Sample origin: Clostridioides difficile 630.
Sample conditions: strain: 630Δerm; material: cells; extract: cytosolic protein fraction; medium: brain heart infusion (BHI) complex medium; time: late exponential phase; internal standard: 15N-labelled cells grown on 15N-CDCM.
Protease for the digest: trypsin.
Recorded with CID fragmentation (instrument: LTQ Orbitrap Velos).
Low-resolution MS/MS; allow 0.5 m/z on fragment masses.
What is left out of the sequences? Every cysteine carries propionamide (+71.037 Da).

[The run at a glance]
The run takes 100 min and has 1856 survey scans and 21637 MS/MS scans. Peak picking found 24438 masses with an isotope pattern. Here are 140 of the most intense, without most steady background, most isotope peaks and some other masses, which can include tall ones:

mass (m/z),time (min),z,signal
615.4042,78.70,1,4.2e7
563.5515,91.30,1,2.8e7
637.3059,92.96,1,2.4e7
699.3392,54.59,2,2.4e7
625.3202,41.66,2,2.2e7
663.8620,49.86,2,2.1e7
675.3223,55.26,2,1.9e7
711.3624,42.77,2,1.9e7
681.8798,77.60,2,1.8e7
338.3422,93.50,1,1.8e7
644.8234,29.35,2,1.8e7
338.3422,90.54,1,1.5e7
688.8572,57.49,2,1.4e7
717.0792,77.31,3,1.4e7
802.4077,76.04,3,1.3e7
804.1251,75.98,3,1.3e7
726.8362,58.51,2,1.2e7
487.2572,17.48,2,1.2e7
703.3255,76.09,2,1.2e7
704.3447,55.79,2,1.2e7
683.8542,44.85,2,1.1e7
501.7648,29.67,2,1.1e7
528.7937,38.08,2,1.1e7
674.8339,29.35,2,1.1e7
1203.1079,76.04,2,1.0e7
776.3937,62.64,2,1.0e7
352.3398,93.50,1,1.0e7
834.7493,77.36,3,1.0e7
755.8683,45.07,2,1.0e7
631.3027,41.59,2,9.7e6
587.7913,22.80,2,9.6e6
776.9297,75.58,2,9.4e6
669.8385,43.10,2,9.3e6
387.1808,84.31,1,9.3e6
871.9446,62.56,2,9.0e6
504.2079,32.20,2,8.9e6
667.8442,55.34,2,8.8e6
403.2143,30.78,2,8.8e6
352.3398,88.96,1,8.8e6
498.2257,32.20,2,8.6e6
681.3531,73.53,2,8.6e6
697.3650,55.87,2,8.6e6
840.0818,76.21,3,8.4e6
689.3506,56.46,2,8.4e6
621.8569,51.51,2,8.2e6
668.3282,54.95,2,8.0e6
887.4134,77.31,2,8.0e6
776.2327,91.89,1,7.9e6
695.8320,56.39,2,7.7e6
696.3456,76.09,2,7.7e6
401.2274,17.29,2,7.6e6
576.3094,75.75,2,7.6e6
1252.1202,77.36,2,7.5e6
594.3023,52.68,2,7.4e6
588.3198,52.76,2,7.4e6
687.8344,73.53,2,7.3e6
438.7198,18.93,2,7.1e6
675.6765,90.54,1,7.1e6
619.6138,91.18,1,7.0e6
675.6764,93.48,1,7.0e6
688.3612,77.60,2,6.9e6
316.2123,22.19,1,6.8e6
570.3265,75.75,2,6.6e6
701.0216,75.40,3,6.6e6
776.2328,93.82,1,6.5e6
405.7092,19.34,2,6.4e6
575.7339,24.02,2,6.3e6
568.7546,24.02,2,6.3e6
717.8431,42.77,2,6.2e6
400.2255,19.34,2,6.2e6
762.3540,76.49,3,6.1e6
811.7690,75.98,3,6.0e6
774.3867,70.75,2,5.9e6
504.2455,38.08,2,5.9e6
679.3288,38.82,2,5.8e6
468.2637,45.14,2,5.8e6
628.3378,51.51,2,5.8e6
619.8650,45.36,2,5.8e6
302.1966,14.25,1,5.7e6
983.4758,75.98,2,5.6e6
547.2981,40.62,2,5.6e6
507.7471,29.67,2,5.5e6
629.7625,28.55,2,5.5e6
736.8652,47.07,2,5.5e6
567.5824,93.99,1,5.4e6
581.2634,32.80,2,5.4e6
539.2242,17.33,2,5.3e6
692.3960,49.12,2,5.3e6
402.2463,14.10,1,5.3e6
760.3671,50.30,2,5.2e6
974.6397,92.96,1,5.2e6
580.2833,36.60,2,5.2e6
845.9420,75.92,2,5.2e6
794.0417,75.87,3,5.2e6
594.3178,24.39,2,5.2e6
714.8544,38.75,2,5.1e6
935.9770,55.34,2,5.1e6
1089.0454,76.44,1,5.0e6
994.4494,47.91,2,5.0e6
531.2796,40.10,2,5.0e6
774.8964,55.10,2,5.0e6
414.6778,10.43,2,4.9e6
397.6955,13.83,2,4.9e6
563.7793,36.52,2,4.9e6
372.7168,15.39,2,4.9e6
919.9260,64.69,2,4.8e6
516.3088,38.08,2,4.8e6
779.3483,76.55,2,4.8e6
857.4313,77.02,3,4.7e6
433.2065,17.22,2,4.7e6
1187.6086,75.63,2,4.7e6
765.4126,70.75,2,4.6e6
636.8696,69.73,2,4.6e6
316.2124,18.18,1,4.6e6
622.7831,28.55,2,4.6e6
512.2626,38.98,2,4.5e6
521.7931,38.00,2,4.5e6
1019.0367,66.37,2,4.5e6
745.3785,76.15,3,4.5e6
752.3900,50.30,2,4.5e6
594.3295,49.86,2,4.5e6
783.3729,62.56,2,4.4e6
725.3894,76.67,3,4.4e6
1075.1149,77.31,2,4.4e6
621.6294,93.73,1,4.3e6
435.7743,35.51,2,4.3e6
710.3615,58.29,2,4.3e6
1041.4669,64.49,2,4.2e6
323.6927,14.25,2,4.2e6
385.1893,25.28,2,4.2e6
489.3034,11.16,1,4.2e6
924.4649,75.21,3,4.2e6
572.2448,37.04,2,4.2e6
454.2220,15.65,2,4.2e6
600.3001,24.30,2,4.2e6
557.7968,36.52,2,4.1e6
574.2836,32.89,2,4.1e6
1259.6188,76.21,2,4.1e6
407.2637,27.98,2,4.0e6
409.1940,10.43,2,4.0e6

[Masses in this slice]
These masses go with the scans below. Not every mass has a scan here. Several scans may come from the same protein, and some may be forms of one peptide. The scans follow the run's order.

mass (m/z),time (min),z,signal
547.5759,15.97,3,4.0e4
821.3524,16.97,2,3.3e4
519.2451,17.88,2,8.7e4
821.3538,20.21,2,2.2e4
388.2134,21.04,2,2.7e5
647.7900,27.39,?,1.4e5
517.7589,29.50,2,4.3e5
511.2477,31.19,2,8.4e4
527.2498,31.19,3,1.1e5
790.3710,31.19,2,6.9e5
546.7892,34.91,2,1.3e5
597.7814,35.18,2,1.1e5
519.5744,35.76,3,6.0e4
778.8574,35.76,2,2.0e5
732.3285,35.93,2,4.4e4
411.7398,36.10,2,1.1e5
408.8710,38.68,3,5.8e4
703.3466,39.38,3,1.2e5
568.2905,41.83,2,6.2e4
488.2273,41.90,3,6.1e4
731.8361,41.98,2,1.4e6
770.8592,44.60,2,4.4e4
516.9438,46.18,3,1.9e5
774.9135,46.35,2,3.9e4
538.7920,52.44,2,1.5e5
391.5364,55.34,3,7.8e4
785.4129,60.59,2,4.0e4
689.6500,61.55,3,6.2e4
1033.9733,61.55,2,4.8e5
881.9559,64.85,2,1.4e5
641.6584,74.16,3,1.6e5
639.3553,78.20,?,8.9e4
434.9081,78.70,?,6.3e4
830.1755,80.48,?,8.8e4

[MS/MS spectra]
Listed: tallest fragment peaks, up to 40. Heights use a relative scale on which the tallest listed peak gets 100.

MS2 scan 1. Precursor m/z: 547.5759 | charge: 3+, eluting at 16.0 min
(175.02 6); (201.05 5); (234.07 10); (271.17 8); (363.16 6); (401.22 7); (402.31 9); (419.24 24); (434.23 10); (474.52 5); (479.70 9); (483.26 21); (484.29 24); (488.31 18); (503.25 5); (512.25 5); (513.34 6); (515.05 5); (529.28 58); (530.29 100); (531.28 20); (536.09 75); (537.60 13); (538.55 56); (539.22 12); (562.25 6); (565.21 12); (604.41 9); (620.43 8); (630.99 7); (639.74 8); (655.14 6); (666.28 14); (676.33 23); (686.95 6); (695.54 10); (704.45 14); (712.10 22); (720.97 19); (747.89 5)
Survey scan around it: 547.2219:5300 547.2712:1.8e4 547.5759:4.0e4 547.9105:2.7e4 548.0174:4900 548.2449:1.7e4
What each peak is:
mz,ion
234.07,y2
363.16,y3
434.23,y4
562.25,y5
676.33,y6
488.31,y9²⁺
538.55,y10²⁺
620.43,y11²⁺
720.97,y13²⁺
201.05,b2
402.31,b4
565.21,b5
666.28,b6
419.24,b8²⁺
483.26,b9²⁺
604.41,b11²⁺
639.74,b12²⁺
704.45,b13²⁺
747.89,b14²⁺
695.54,b13-H2O²⁺
Candidate sequences: {"AENSYTGNQNQAESK": "high, 99%"}
Protein: Class III stress response-related ATPase, AAA+ superfamily (clpC, Q18CA9)

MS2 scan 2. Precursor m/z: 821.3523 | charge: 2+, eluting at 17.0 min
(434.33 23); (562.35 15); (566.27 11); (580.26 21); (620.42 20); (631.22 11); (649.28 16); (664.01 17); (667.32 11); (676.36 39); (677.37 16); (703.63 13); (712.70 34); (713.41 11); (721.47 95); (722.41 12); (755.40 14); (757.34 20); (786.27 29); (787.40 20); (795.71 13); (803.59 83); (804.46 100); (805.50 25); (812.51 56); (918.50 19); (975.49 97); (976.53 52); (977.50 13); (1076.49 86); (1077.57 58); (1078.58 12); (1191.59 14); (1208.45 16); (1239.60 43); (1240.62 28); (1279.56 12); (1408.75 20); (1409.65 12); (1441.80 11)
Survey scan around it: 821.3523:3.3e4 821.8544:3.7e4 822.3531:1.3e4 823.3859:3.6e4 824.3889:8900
Relative to scan 1, the neutral mass is about 0.98 Da heavier. The peaks in common include that scan's y4, y5, y6, y11²⁺ and y13²⁺.
What each peak is:
mz,ion
434.33,y4
562.35,y5
676.36,y6
804.46,y7
918.50,y8
975.49,y9
1076.49,y10
1239.60,y11
620.42,y11²⁺
664.01,y12²⁺
1441.80,y13
721.47,y13²⁺
566.27,b5
667.32,b6
1208.45,b11
1279.56,b12
649.28,b6-H2O
1191.59,b11-NH3
812.51,parent-H2O²⁺
677.37,y6 13C
805.50,y7 13C
976.53,y9 13C
1077.57,y10 13C
1240.62,y11 13C
Candidate sequences: {"AEN(deam)SYTGNQNQAESK": "fairly high, 95%"}
Protein: Class III stress response-related ATPase, AAA+ superfamily (clpC, Q18CA9)

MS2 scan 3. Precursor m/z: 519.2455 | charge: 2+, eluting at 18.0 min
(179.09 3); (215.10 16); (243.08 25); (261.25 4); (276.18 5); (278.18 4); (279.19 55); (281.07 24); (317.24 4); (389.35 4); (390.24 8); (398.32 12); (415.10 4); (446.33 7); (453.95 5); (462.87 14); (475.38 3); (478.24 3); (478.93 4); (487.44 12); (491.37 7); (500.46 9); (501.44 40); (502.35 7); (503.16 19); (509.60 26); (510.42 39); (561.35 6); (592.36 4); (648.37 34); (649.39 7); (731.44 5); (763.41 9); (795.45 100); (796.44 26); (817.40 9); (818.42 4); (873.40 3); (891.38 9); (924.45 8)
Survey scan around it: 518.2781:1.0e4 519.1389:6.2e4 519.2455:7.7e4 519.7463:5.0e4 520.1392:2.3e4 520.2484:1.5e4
What each peak is:
mz,ion
317.24,y3
446.33,y4
561.35,y5
281.07,y5²⁺
648.37,y6
795.45,y7
398.32,y7²⁺
924.45,y8
462.87,y8²⁺
243.08,b2
390.24,b3
592.36,b5
891.38,b8
873.40,b8-H2O
215.10,a2
510.42,parent-H2O²⁺
649.39,y6 13C
796.44,y7 13C
Candidate sequences: {"LEM(ox)SDEAVK": "high, 99%"}
Protein: Class III stress response-related ATPase, AAA+ superfamily (clpC, Q18CA9)

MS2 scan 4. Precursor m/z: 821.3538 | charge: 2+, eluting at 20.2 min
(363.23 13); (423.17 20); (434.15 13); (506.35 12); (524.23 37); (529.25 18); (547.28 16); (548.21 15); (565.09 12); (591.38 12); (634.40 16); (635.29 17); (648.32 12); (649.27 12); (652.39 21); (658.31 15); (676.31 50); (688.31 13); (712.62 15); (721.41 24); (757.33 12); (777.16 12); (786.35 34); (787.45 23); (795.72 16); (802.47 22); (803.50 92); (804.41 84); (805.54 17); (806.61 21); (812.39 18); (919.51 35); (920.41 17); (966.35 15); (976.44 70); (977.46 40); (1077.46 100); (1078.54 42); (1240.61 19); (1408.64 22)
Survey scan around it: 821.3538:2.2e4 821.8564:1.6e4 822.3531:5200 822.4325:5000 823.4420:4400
The same precursor as scan 2, but 3 min later. A modification may sit on another residue here, which would move the fragments between the two sites. The peaks in common include scan 2's y4, y6, y7 and y13²⁺.
What each peak is:
mz,ion
363.23,y3
434.15,y4
676.31,y6
804.41,y7
919.51,y8
976.44,y9
1077.46,y10
1240.61,y11
721.41,y13²⁺
966.35,b9
1408.64,b13
658.31,y6-H2O
547.28,b5-H2O
648.32,b6-H2O
649.27,b6-NH3
812.39,parent-H2O²⁺
805.54,y7 13C
920.41,y8 13C
977.46,y9 13C
1078.54,y10 13C
Candidate sequences: {"AENSYTGN(deam)QNQAESK": "fairly high, 95%"}
Protein: Class III stress response-related ATPase, AAA+ superfamily (clpC, Q18CA9)

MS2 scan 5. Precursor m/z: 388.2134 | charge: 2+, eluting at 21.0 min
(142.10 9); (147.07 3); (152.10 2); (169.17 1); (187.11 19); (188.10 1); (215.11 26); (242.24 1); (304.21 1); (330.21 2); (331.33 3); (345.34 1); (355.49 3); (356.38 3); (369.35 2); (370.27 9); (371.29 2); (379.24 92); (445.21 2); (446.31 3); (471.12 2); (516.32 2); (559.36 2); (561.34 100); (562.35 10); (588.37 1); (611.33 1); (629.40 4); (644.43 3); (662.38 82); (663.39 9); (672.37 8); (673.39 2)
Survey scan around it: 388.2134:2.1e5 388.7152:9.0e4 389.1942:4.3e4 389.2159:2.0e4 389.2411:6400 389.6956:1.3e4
What each peak is:
mz,ion
147.07,y1
331.33,y3
446.31,y4
561.34,y5
662.38,y6
215.11,b2
445.21,b4
629.40,b6
644.43,y6-H2O
187.11,a2
379.24,parent-H2O²⁺
562.35,y5 13C
663.39,y6 13C
Candidate sequences: {"ITDDAIK": "high, 99%"}
Protein: Class III stress response-related ATPase, AAA+ superfamily (clpC, Q18CA9)

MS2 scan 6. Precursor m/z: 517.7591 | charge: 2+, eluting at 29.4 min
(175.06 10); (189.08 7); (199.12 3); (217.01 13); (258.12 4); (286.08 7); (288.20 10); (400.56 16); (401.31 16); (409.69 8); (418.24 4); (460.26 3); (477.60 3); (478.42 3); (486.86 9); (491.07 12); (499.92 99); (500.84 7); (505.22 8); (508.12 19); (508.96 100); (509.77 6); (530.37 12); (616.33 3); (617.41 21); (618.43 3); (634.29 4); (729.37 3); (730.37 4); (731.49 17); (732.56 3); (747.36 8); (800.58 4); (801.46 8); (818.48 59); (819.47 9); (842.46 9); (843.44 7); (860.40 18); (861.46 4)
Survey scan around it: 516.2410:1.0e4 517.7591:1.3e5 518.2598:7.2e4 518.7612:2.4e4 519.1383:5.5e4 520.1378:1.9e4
What each peak is:
mz,ion
175.06,y1
288.20,y2
401.31,y3
530.37,y4
617.41,y5
731.49,y6
818.48,y7
409.69,y7²⁺
460.26,y8²⁺
217.01,b2
418.24,b4
505.22,b5
634.29,b6
747.36,b7
860.40,b8
800.58,y7-H2O
801.46,y7-NH3
199.12,b2-H2O
286.08,b3-H2O
616.33,b6-H2O
729.37,b7-H2O
730.37,b7-NH3
842.46,b8-H2O
189.08,a2
508.96,parent-H2O²⁺
618.43,y5 13C
732.56,y6 13C
819.47,y7 13C
861.46,b8 13C
Candidate sequences: {"DTSNSELIR": "high, 99%"}
Protein: Radical SAM-superfamily protein (CD630_11580, Q18B18)

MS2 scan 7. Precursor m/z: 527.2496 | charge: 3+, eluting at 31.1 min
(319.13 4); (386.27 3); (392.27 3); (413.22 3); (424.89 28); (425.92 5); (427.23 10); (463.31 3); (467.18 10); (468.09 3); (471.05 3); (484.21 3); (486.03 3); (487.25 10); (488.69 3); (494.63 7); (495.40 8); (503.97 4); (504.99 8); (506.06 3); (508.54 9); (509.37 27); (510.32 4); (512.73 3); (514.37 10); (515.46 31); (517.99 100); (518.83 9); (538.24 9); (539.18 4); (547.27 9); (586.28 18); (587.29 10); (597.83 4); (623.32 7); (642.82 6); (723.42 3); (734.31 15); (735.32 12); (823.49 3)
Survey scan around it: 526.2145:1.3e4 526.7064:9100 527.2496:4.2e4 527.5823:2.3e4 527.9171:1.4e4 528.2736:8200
What each peak is:
mz,ion
386.27,y3
487.25,y4
586.28,y5
547.27,b10²⁺
597.83,b11²⁺
538.24,b10-H2O²⁺
Candidate sequences: {"YNEDGTVQSVTPNR": "fairly high, 90%"}
Protein: Radical SAM-superfamily protein (CD630_11580, Q18B18)

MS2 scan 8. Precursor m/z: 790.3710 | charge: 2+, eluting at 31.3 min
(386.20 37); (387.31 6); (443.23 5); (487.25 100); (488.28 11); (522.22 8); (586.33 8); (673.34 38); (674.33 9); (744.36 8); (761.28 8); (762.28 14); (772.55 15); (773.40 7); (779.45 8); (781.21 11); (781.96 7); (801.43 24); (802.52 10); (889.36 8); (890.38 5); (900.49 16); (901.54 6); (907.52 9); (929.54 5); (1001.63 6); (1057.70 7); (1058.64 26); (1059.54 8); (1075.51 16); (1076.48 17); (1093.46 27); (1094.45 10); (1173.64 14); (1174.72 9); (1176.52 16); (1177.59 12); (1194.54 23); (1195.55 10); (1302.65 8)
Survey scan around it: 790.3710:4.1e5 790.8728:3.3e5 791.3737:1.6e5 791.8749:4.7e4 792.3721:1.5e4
The same neutral mass as scan 7, at another charge and at about the same time. Recurring here: that scan's y3, y4 and y5.
What each peak is:
mz,ion
386.20,y3
487.25,y4
586.33,y5
673.34,y6
801.43,y7
900.49,y8
1001.63,y9
1058.64,y10
1173.64,y11
1302.65,y12
522.22,b4
779.45,b7
907.52,b8
1093.46,b10
1194.54,b11
761.28,b7-H2O
762.28,b7-NH3
889.36,b8-H2O
1075.51,b10-H2O
1076.48,b10-NH3
1176.52,b11-H2O
781.21,parent-H2O²⁺
387.31,y3 13C
488.28,y4 13C
674.33,y6 13C
802.52,y7 13C
901.54,y8 13C
1059.54,y10 13C
1094.45,b10 13C
1174.72,y11 13C
1177.59,b11-H2O 13C
1195.55,b11 13C
Candidate sequences: {"YNEDGTVQSVTPNR": "high, 99%"}
Protein: Radical SAM-superfamily protein (CD630_11580, Q18B18)

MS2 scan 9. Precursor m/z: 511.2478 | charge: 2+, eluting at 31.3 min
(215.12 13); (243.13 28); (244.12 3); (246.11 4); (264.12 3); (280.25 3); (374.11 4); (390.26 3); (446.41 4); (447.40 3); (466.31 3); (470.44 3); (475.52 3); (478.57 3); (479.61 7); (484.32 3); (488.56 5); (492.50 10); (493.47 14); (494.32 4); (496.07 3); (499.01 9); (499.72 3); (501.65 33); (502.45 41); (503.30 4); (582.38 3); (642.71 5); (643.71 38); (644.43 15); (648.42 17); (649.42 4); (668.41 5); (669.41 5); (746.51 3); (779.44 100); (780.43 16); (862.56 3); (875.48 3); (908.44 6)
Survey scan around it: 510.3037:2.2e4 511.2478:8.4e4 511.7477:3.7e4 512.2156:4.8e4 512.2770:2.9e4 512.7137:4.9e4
Against scan 3, this peptide measures about 16.00 Da lighter. The peaks in common include that scan's b2 and y6. Shifted by that mass, divided by the ion's charge: that scan's b3 to 374.11, b8 to 875.48, y7 to 779.44, y7²⁺ to 390.26, y8 to 908.44.
What each peak is:
mz,ion
246.11,y2
648.42,y6
779.44,y7
390.26,y7²⁺
908.44,y8
243.13,b2
374.11,b3
875.48,b8
215.12,a2
502.45,parent-H2O²⁺
649.42,y6 13C
780.43,y7 13C
Candidate sequences: {"LEMSDEAVK": "high, 99%"}
Protein: Class III stress response-related ATPase, AAA+ superfamily (clpC, Q18CA9)

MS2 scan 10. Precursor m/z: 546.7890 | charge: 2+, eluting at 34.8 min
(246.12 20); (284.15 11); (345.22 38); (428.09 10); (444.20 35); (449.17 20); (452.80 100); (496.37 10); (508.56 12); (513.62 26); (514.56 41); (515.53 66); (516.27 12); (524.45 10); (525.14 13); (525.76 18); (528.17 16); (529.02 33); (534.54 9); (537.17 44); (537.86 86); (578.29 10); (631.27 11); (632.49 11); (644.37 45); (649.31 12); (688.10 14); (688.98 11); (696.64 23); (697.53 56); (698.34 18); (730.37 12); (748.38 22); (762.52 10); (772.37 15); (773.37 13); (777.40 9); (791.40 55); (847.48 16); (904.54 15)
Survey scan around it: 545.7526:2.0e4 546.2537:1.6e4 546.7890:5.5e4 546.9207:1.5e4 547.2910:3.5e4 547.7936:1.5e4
What each peak is:
mz,ion
246.12,y2
345.22,y3
444.20,y4
644.37,y6
791.40,y7
904.54,y8
452.80,y8²⁺
496.37,y9²⁺
449.17,b4
578.29,b5
649.31,b6
748.38,b7
847.48,b8
284.15,b3-H2O
631.27,b6-H2O
730.37,b7-H2O
537.86,parent-H2O²⁺
Candidate sequences: {"TSLM(ox)EAVVAR": "high, 99%"}
Protein: Radical SAM-superfamily protein (CD630_11580, Q18B18)

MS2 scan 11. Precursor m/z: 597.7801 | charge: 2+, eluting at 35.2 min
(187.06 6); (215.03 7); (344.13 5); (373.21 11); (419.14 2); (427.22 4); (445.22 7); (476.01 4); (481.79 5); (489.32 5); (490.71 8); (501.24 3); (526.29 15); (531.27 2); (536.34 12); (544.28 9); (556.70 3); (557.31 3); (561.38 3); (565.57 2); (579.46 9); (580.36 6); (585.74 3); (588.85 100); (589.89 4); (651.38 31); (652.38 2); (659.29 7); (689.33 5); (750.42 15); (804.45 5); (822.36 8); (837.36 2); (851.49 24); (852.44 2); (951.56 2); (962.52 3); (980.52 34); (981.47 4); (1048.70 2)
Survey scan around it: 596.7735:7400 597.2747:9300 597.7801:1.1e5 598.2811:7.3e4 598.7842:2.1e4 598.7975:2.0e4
What each peak is:
mz,ion
373.21,y3
536.34,y4
651.38,y5
750.42,y6
851.49,y7
980.52,y8
490.71,y8²⁺
215.03,b2
344.13,b3
445.22,b4
544.28,b5
659.29,b6
822.36,b7
962.52,y8-H2O
481.79,y8-H2O²⁺
427.22,b4-H2O
526.29,b5-H2O
804.45,b7-H2O
187.06,a2
588.85,parent-H2O²⁺
652.38,y5 13C
852.44,y7 13C
981.47,y8 13C
Candidate sequences: {"DVETVDYPEK": "high, 99%"}
Protein: Radical SAM-superfamily protein (CD630_11580, Q18B18)

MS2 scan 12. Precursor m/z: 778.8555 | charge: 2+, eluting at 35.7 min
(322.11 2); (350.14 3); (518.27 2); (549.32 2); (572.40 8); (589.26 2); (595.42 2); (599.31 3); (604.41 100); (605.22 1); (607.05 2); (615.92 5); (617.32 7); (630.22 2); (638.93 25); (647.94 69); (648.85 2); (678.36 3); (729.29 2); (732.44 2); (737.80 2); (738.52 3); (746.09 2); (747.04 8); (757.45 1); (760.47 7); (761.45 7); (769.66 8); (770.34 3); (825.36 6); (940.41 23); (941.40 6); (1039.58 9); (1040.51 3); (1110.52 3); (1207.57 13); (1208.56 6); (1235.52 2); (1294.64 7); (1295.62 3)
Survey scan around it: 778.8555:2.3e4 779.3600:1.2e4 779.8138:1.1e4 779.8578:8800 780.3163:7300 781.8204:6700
What each peak is:
mz,ion
549.32,y4
678.36,y5
825.36,y6
940.41,y7
1039.58,y8
1110.52,y9
1207.57,y10
604.41,y10²⁺
1294.64,y11
647.94,y11²⁺
729.29,y12²⁺
350.14,b3
518.27,b5
617.32,b6
732.44,b7
1235.52,b11
638.93,y11-H2O²⁺
599.31,b6-H2O
769.66,parent-H2O²⁺
941.40,y7 13C
1040.51,y8 13C
1208.56,y10 13C
1295.62,y11 13C
Candidate sequences: {"VYSPAVDM(ox)ENIM(ox)R": "high, 99%"}
Protein: Radical SAM-superfamily protein (CD630_11580, Q18B18)

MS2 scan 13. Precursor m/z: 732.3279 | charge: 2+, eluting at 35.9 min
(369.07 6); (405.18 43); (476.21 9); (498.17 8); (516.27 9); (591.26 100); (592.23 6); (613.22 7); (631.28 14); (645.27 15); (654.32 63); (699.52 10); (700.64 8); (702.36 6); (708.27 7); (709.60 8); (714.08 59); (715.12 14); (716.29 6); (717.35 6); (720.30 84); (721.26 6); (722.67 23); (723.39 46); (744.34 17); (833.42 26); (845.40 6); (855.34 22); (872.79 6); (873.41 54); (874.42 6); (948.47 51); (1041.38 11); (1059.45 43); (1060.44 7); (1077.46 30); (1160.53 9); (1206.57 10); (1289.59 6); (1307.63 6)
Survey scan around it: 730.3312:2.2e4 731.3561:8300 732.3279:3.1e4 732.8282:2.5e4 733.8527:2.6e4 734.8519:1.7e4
What each peak is:
mz,ion
405.18,y3
476.21,y4
591.26,y5
720.30,y6
833.42,y7
948.47,y8
1077.46,y9
1206.57,y10
1307.63,y11
654.32,y11²⁺
516.27,b5
631.28,b6
744.34,b7
873.41,b8
1059.45,b10
1160.53,b11
702.36,y6-H2O
645.27,y11-H2O²⁺
369.07,b4-H2O
498.17,b5-H2O
613.22,b6-H2O
855.34,b8-H2O
1041.38,b10-H2O
845.40,a8
723.39,parent-H2O²⁺
592.23,y5 13C
721.26,y6 13C
874.42,b8 13C
Candidate sequences: {"GVTEEDLEN(deam)ATER": "high, 98%"}
Protein: Radical SAM-superfamily protein (CD630_11580, Q18B18)

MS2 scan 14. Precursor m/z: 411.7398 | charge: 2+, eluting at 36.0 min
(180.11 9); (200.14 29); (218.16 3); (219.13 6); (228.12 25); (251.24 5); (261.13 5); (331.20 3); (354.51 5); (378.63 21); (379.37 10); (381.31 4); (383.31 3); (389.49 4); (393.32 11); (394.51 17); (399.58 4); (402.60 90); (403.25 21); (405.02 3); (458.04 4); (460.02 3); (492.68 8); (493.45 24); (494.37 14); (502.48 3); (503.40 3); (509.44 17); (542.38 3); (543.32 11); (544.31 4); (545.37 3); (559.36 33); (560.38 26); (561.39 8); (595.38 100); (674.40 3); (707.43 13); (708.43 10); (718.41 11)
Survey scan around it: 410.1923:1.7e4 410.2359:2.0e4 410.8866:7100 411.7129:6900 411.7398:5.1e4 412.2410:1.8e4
What each peak is:
mz,ion
218.16,y2
381.31,y3
595.38,y5
228.12,b2
200.14,a2 or y2-H2O
402.60,parent-H2O²⁺
Candidate sequences: {"NLTLYAK": "fairly high, 85%"}
Protein: Class III stress response-related ATPase, AAA+ superfamily (clpC, Q18CA9)

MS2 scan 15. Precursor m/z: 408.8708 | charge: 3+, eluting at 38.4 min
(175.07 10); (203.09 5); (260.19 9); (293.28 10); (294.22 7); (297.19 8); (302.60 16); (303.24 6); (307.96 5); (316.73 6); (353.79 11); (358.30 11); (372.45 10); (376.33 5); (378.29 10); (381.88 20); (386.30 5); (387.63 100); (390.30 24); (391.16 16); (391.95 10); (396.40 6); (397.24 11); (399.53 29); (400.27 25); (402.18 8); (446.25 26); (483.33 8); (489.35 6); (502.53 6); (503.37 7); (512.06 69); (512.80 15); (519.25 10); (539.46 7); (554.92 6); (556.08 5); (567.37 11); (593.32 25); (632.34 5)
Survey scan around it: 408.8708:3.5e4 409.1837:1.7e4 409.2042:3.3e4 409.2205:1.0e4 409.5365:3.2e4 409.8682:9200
What each peak is:
mz,ion
260.19,y2
446.25,y4
593.32,y5
297.19,y5²⁺
353.79,y6²⁺
539.46,y9²⁺
203.09,b3²⁺
519.25,b4
632.34,b5
316.73,b5²⁺
390.30,b6²⁺
483.33,b8²⁺
Candidate sequences: {"M(ox)KENIM(ox)GELK": "high, 99%"}
Protein: Class III stress response-related ATPase, AAA+ superfamily (clpC, Q18CA9)

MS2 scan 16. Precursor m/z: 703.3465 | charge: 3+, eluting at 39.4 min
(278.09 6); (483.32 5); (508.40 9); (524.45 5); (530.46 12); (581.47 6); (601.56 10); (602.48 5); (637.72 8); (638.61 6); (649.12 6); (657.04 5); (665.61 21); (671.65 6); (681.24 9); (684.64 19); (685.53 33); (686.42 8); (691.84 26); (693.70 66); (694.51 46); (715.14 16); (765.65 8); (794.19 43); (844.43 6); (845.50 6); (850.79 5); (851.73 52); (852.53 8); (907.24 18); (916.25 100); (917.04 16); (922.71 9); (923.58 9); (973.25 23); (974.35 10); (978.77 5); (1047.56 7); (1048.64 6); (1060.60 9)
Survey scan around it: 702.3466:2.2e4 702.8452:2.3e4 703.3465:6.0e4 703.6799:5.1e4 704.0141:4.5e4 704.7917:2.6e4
What each peak is:
mz,ion
508.40,y9²⁺
601.56,y11²⁺
665.61,y12²⁺
715.14,y13²⁺
765.65,y14²⁺
794.19,y15²⁺
851.73,y16²⁺
916.25,y17²⁺
973.25,y18²⁺
649.12,y18³⁺
278.09,b2
907.24,b8 or y17-H2O²⁺
Candidate sequences: {"YNEDGTVQSVTPNREGITK": "high, 99%"}
Protein: Radical SAM-superfamily protein (CD630_11580, Q18B18)

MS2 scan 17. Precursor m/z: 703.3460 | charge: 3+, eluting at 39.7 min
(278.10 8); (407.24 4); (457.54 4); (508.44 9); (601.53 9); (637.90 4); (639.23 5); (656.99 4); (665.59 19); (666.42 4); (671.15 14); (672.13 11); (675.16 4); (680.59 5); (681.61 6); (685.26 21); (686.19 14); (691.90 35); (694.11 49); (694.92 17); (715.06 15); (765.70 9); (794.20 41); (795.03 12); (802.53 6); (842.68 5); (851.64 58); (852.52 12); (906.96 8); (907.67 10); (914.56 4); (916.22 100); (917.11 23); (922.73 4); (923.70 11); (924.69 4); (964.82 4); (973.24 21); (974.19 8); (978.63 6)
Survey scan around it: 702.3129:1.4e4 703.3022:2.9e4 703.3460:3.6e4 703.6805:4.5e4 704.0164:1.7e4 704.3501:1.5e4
The same precursor as scan 16 and at about the same time. The peaks in common include that scan's y11²⁺, y12²⁺, y13²⁺, y14²⁺, y15²⁺, y16²⁺, y17²⁺ and y18²⁺.
What each peak is:
mz,ion
914.56,y8
508.44,y9²⁺
601.53,y11²⁺
665.59,y12²⁺
715.06,y13²⁺
765.70,y14²⁺
794.20,y15²⁺
851.64,y16²⁺
916.22,y17²⁺
973.24,y18²⁺
278.10,b2
407.24,b3
685.26,y6-H2O
906.96,y17-H2O²⁺
694.11,b13-H2O²⁺
Candidate sequences: {"YNEDGTVQSVTPNREGITK": "high, 99%"}
Protein: Radical SAM-superfamily protein (CD630_11580, Q18B18)

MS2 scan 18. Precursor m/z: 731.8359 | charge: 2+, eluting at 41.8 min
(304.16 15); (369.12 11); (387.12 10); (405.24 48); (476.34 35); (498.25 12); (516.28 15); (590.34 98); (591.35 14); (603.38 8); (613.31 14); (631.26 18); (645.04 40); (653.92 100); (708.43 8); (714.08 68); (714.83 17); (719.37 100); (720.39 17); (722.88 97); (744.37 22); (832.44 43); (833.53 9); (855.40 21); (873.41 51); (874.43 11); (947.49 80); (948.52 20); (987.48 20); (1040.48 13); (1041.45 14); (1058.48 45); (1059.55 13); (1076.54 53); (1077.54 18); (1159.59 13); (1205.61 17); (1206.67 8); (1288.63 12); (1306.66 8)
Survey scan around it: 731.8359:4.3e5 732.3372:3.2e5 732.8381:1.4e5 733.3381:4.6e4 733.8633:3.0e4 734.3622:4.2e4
Compared with scan 13, the neutral mass is about 0.98 Da lighter. Recurring here: scan 13's b5, b6, b7, b8, y3, y4 and y11²⁺.
What each peak is:
mz,ion
304.16,y2
405.24,y3
476.34,y4
590.34,y5
719.37,y6
832.44,y7
947.49,y8
1076.54,y9
1205.61,y10
1306.66,y11
653.92,y11²⁺
387.12,b4
516.28,b5
631.26,b6
744.37,b7
873.41,b8
987.48,b9
1058.48,b10
1159.59,b11
1288.63,b12
369.12,b4-H2O
498.25,b5-H2O
613.31,b6-H2O
855.40,b8-H2O
1040.48,b10-H2O
1041.45,b10-NH3
722.88,parent-H2O²⁺
591.35,y5 13C
720.39,y6 13C
833.53,y7 13C
874.43,b8 13C
948.52,y8 13C
1077.54,y9 13C
1206.67,y10 13C
Candidate sequences: {"GVTEEDLENATER": "high, 99%"}
Protein: Radical SAM-superfamily protein (CD630_11580, Q18B18)

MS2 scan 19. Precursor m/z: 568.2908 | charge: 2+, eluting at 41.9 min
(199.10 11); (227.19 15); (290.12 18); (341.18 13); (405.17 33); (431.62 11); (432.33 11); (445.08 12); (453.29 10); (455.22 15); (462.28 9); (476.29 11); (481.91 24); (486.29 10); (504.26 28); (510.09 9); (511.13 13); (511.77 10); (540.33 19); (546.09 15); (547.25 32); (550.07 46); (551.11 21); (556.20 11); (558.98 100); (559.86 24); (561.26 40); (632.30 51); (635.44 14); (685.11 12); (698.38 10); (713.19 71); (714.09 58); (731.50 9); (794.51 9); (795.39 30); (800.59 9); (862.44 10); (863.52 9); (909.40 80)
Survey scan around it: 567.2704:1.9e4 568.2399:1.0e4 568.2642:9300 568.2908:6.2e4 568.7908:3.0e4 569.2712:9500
What each peak is:
mz,ion
290.12,y2
405.17,y3
561.26,y5
632.30,y6
795.39,y7
909.40,y8
455.22,y8²⁺
511.77,y9²⁺
227.19,b2
341.18,b3
731.50,b7
486.29,b4-H2O
199.10,a2
476.29,a4
504.26,y4 or b4
558.98,parent-H2O²⁺
Candidate sequences: {"ILNYAGVN(deam)DR": "high, 98%"}
Protein: Class III stress response-related ATPase, AAA+ superfamily (clpC, Q18CA9)

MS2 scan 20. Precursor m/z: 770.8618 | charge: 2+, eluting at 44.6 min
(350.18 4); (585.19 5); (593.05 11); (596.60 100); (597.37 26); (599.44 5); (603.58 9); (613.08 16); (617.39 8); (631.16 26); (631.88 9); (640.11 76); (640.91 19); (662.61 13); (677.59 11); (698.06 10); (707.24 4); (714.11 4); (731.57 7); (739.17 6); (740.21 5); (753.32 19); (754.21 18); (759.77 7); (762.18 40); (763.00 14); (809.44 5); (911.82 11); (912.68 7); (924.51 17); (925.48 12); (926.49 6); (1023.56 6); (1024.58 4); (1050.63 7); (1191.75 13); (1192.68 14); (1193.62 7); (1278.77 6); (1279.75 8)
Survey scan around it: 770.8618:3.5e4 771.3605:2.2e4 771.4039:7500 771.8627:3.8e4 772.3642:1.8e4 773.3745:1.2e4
Against scan 12, this peptide measures about 15.99 Da lighter. Recurring here: scan 12's b3 and b6. Shifted by that mass: scan 12's y5 to 662.61, y6 to 809.44, y7 to 924.51, y8 to 1023.56, y10 to 1191.75.
What each peak is:
mz,ion
662.61,y5
809.44,y6
924.51,y7
1023.56,y8
1191.75,y10
596.60,y10²⁺
1278.77,y11
640.11,y11²⁺
350.18,b3
617.39,b6
631.16,y11-H2O²⁺
599.44,b6-H2O
762.18,parent-H2O²⁺
925.48,y7 13C
1024.58,y8 13C
Candidate sequences: {"VYSPAVDM(ox)ENIMR": "fairly high, 90%", "VYSPAVDMENIM(ox)R": "very low, 5%"}
Protein: Radical SAM-superfamily protein (CD630_11580, Q18B18)

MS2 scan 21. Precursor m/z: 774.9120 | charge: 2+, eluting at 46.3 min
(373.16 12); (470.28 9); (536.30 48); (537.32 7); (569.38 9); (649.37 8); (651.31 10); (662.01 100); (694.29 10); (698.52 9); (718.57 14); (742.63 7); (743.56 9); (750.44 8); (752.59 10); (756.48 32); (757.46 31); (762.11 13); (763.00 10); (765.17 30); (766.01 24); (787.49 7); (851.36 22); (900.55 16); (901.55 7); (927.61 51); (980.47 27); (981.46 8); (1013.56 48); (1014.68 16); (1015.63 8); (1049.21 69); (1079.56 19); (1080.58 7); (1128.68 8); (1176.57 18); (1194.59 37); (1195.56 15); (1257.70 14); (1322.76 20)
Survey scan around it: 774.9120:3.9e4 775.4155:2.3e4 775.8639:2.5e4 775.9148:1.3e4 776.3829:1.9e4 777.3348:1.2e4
Compared with scan 11, this peptide measures about 354.26 Da heavier. Shared peaks include that scan's y3, y4, y5, y6, y7 and y8. Shifted by that mass: scan 11's b2 to 569.38 (b5 here), b3 to 698.52 (b6 here), b6 to 1013.56 (b9 here).
What each peak is:
mz,ion
373.16,y3
536.30,y4
651.31,y5
750.44,y6
851.36,y7
980.47,y8
1079.56,y9
1194.59,y10
1322.76,y11
662.01,y11²⁺
718.57,y12²⁺
470.28,b4
569.38,b5
698.52,b6
1013.56,b9
1176.57,b10 or y10-H2O
537.32,y4 13C
981.46,y8 13C
1014.68,b9 13C
1080.58,y9 13C
1195.56,y10 13C
Candidate sequences: {"IIKDVETVDYPEK": "high, 99%"}
Protein: Radical SAM-superfamily protein (CD630_11580, Q18B18)

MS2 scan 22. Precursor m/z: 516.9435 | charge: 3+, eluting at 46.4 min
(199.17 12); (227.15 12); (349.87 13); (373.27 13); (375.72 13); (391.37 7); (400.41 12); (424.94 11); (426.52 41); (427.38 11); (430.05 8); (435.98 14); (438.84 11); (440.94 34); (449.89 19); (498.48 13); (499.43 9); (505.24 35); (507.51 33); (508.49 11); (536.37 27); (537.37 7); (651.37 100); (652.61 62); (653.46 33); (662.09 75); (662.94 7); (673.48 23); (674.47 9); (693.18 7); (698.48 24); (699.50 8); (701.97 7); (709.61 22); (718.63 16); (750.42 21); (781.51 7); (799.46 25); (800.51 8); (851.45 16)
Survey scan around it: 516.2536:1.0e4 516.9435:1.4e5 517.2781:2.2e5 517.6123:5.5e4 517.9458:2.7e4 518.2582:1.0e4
Same neutral mass as scan 21, in a different charge state and at about the same time. The peaks in common include that scan's b6, y3, y4, y5, y6, y7, y11²⁺ and y12²⁺.
What each peak is:
mz,ion
373.27,y3
536.37,y4
651.37,y5
750.42,y6
375.72,y6²⁺
851.45,y7
426.52,y7²⁺
662.09,y11²⁺
718.63,y12²⁺
227.15,b2
698.48,b6
349.87,b6²⁺
799.46,b7
400.41,b7²⁺
449.89,b8²⁺
507.51,b9²⁺
701.97,b12²⁺
709.61,y12-H2O²⁺
781.51,b7-H2O
391.37,b7-H2O²⁺
498.48,b9-H2O²⁺
199.17,a2
537.37,y4 13C
699.50,b6 13C
800.51,b7 13C
Candidate sequences: {"IIKDVETVDYPEK": "high, 99%"}
Protein: Radical SAM-superfamily protein (CD630_11580, Q18B18)

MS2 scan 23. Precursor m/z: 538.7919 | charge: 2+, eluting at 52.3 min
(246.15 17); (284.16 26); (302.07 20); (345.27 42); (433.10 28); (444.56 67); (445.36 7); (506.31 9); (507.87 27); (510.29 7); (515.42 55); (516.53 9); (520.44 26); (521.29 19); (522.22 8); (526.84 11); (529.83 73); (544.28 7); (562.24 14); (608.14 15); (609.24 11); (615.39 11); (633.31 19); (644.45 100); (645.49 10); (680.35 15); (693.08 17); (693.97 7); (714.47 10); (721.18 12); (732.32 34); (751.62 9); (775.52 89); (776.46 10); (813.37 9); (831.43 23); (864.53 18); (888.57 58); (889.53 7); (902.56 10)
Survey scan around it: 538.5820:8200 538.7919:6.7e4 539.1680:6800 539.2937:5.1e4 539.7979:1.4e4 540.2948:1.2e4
Against scan 10, this peptide measures about 15.99 Da lighter. The peaks in common include scan 10's y2, y3 and y6. Moved by the same mass: that scan's b4 to 433.10, b5 to 562.24, b6 to 633.31, b7 to 732.32, b8 to 831.43.
What each peak is:
mz,ion
246.15,y2
345.27,y3
515.42,y5
644.45,y6
775.52,y7
888.57,y8
302.07,b3
433.10,b4
562.24,b5
633.31,b6
732.32,b7
831.43,b8
902.56,b9
284.16,b3-H2O
544.28,b5-H2O
615.39,b6-H2O
714.47,b7-H2O
813.37,b8-H2O
444.56,y4 or y8²⁺
529.83,parent-H2O²⁺
516.53,y5 13C
645.49,y6 13C
776.46,y7 13C
889.53,y8 13C
Candidate sequences: {"TSLMEAVVAR": "high, 99%"}
Protein: Radical SAM-superfamily protein (CD630_11580, Q18B18)

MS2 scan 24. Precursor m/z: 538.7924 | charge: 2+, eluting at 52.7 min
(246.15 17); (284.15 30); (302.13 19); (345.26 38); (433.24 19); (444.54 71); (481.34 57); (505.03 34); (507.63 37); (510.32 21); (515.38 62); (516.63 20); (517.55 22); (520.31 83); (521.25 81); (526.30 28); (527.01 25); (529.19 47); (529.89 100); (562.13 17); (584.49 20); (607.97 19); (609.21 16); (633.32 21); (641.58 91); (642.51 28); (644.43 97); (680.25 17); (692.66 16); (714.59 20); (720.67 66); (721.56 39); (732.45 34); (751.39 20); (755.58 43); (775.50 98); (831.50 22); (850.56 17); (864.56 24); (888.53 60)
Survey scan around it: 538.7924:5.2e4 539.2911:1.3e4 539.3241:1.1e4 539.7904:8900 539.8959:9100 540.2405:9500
The same precursor as scan 23 and at about the same time. The peaks in common include scan 23's b7, b8, y2, y3, y5, y6, y7 and y8.
What each peak is:
mz,ion
246.15,y2
345.26,y3
515.38,y5
644.43,y6
775.50,y7
888.53,y8
302.13,b3
433.24,b4
633.32,b6
732.45,b7
831.50,b8
284.15,b3-H2O
529.89,parent-H2O²⁺
Candidate sequences: {"TSLMEAVVAR": "high, 99%"}
Protein: Radical SAM-superfamily protein (CD630_11580, Q18B18)

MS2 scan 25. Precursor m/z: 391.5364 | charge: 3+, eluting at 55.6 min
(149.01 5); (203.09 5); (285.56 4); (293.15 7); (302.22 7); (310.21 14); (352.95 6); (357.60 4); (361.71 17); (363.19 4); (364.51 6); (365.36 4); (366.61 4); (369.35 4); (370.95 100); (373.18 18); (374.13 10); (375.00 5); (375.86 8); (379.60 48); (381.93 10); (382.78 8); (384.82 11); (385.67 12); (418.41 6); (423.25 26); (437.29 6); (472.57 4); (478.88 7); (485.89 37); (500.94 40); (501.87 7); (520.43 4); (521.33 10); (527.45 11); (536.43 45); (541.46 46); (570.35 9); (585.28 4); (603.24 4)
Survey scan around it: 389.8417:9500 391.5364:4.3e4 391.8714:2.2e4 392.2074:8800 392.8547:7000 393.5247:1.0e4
What each peak is:
mz,ion
310.21,y2
423.25,y3
570.35,y4
485.89,y7²⁺
536.43,y8²⁺
203.09,b2
603.24,b5
302.22,b5²⁺
375.86,b6²⁺
527.45,y8-H2O²⁺
585.28,b5-H2O
385.67,parent-H2O³⁺
Candidate sequences: {"TTREDFLYK": "high, 99%"}
Protein: Radical SAM-superfamily protein (CD630_11580, Q18B18)

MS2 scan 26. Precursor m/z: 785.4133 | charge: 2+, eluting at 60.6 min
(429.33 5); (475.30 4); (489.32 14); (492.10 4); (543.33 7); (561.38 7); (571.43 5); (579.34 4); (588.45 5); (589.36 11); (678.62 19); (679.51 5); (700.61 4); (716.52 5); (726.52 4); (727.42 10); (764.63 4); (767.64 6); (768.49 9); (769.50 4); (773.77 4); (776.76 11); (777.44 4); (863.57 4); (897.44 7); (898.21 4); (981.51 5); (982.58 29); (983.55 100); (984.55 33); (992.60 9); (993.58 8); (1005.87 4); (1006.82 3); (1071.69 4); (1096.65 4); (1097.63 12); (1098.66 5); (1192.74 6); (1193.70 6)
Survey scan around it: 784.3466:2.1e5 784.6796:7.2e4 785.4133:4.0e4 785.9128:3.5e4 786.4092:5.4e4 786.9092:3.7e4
What each peak is:
mz,ion
716.52,y8
863.57,y9
992.60,y10
1192.74,y12
678.62,y13²⁺
776.76,parent-H2O²⁺
1193.70,y12 13C
Candidate sequences: {"TLYSLEM(ox)GSLLAGAK": "fairly high, 90%"}
Protein: Class III stress response-related ATPase, AAA+ superfamily (clpC, Q18CA9)

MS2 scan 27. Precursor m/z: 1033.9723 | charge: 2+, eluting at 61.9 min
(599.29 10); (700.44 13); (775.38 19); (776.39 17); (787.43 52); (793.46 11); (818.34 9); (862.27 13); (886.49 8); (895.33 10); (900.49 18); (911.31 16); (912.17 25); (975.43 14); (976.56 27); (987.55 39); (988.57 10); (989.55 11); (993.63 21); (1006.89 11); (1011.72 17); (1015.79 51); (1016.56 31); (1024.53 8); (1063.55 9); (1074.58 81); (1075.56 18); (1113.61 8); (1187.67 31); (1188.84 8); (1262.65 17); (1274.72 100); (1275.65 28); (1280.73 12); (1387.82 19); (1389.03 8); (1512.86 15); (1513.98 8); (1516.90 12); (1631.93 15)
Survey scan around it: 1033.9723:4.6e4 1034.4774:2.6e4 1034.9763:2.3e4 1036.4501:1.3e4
What each peak is:
mz,ion
599.29,y5
700.44,y6
787.43,y7
900.49,y8
987.55,y9
1074.58,y10
1187.67,y11
1274.72,y12
1387.82,y13
1516.90,y14
1631.93,y15
793.46,b7
993.63,b9
1280.73,b12
775.38,b7-H2O
976.56,b9-NH3
1063.55,b10-NH3
1262.65,b12-H2O
988.57,y9 13C
1075.56,y10 13C
1188.84,y11 13C
1275.65,y12 13C
Candidate sequences: {"NTGYDEISLSSLSTSDYSK": "high, 99%"}
Protein: Radical SAM-superfamily protein (CD630_11580, Q18B18)

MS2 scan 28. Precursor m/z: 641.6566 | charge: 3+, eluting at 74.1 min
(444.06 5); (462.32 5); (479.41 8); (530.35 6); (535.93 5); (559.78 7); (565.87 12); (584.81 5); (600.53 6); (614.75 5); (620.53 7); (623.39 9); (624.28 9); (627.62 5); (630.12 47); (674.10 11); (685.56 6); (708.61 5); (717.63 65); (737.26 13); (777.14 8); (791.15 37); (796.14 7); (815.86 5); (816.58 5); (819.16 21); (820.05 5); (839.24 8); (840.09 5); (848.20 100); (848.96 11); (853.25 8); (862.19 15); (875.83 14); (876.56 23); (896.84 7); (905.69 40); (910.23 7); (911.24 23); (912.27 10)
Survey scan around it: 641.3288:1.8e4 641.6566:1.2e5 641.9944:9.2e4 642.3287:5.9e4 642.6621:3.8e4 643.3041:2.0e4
What each peak is:
mz,ion
530.35,y4
479.41,y8²⁺
535.93,y9²⁺
600.53,y10²⁺
674.10,y11²⁺
717.63,y12²⁺
791.15,y13²⁺
848.20,y14²⁺
565.87,y14³⁺
905.69,y15²⁺
853.25,b7
Candidate sequences: {"LDNFSM(ox)EIADKIQQVR": "high, 99%"}
Protein: Radical SAM-superfamily protein (CD630_11580, Q18B18)

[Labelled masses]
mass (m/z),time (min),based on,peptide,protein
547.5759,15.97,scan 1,AENSYTGNQNQAESK,clpC
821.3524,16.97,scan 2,AEN(deam)SYTGNQNQAESK,clpC
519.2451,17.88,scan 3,LEM(ox)SDEAVK,clpC
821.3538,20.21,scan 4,AENSYTGN(deam)QNQAESK,clpC
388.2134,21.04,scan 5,ITDDAIK,clpC
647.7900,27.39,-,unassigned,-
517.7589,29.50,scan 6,DTSNSELIR,Radical SAM-superfamily protein (Q18B18)
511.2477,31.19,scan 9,LEMSDEAVK,clpC
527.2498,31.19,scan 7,YNEDGTVQSVTPNR,Radical SAM-superfamily protein (Q18B18)
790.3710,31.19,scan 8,YNEDGTVQSVTPNR,Radical SAM-superfamily protein (Q18B18)
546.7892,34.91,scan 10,TSLM(ox)EAVVAR,Radical SAM-superfamily protein (Q18B18)
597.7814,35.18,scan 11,DVETVDYPEK,Radical SAM-superfamily protein (Q18B18)
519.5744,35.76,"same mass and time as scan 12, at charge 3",VYSPAVDM(ox)ENIM(ox)R,Radical SAM-superfamily protein (Q18B18)
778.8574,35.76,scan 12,VYSPAVDM(ox)ENIM(ox)R,Radical SAM-superfamily protein (Q18B18)
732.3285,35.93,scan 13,GVTEEDLEN(deam)ATER,Radical SAM-superfamily protein (Q18B18)
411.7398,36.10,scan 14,NLTLYAK,clpC
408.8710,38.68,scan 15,M(ox)KENIM(ox)GELK,clpC
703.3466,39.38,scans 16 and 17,YNEDGTVQSVTPNREGITK,Radical SAM-superfamily protein (Q18B18)
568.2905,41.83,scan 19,ILNYAGVN(deam)DR,clpC
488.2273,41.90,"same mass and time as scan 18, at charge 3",GVTEEDLENATER,Radical SAM-superfamily protein (Q18B18)
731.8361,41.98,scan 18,GVTEEDLENATER,Radical SAM-superfamily protein (Q18B18)
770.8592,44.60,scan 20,VYSPAVDM(ox)ENIMR (site uncertain),Radical SAM-superfamily protein (Q18B18)
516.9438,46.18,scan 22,IIKDVETVDYPEK,Radical SAM-superfamily protein (Q18B18)
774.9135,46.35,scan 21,IIKDVETVDYPEK,Radical SAM-superfamily protein (Q18B18)
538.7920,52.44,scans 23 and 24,TSLMEAVVAR,Radical SAM-superfamily protein (Q18B18)
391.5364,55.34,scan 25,TTREDFLYK,Radical SAM-superfamily protein (Q18B18)
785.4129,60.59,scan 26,TLYSLEM(ox)GSLLAGAK,clpC
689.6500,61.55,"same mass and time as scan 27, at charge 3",NTGYDEISLSSLSTSDYSK,Radical SAM-superfamily protein (Q18B18)
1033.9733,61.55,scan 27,NTGYDEISLSSLSTSDYSK,Radical SAM-superfamily protein (Q18B18)
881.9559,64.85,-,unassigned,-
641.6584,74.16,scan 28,LDNFSM(ox)EIADKIQQVR,Radical SAM-superfamily protein (Q18B18)
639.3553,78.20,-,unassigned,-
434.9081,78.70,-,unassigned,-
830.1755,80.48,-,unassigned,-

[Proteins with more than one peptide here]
- Scans 1, 2, 3, 4, 5, 9, 14, 15, 19 and 26: 7 peptides of Class III stress response-related ATPase, AAA+ superfamily (clpC, Q18CA9). These scans cover residues 123-132, 152-166, 174-180, 243-257, 372-378, 694-703 and 750-758 of its 815 residues.
- Scans 6, 7, 8, 10, 11, 12, 13, 16, 17, 18, 20, 21, 22, 23, 24, 25, 27 and 28: 11 peptides of Radical SAM-superfamily protein (CD630_11580, Q18B18). These scans cover residues 30-38, 74-86, 187-195, 212-230, 236-248, 303-321, 347-362, 384-396 and 500-509 of its 614 residues.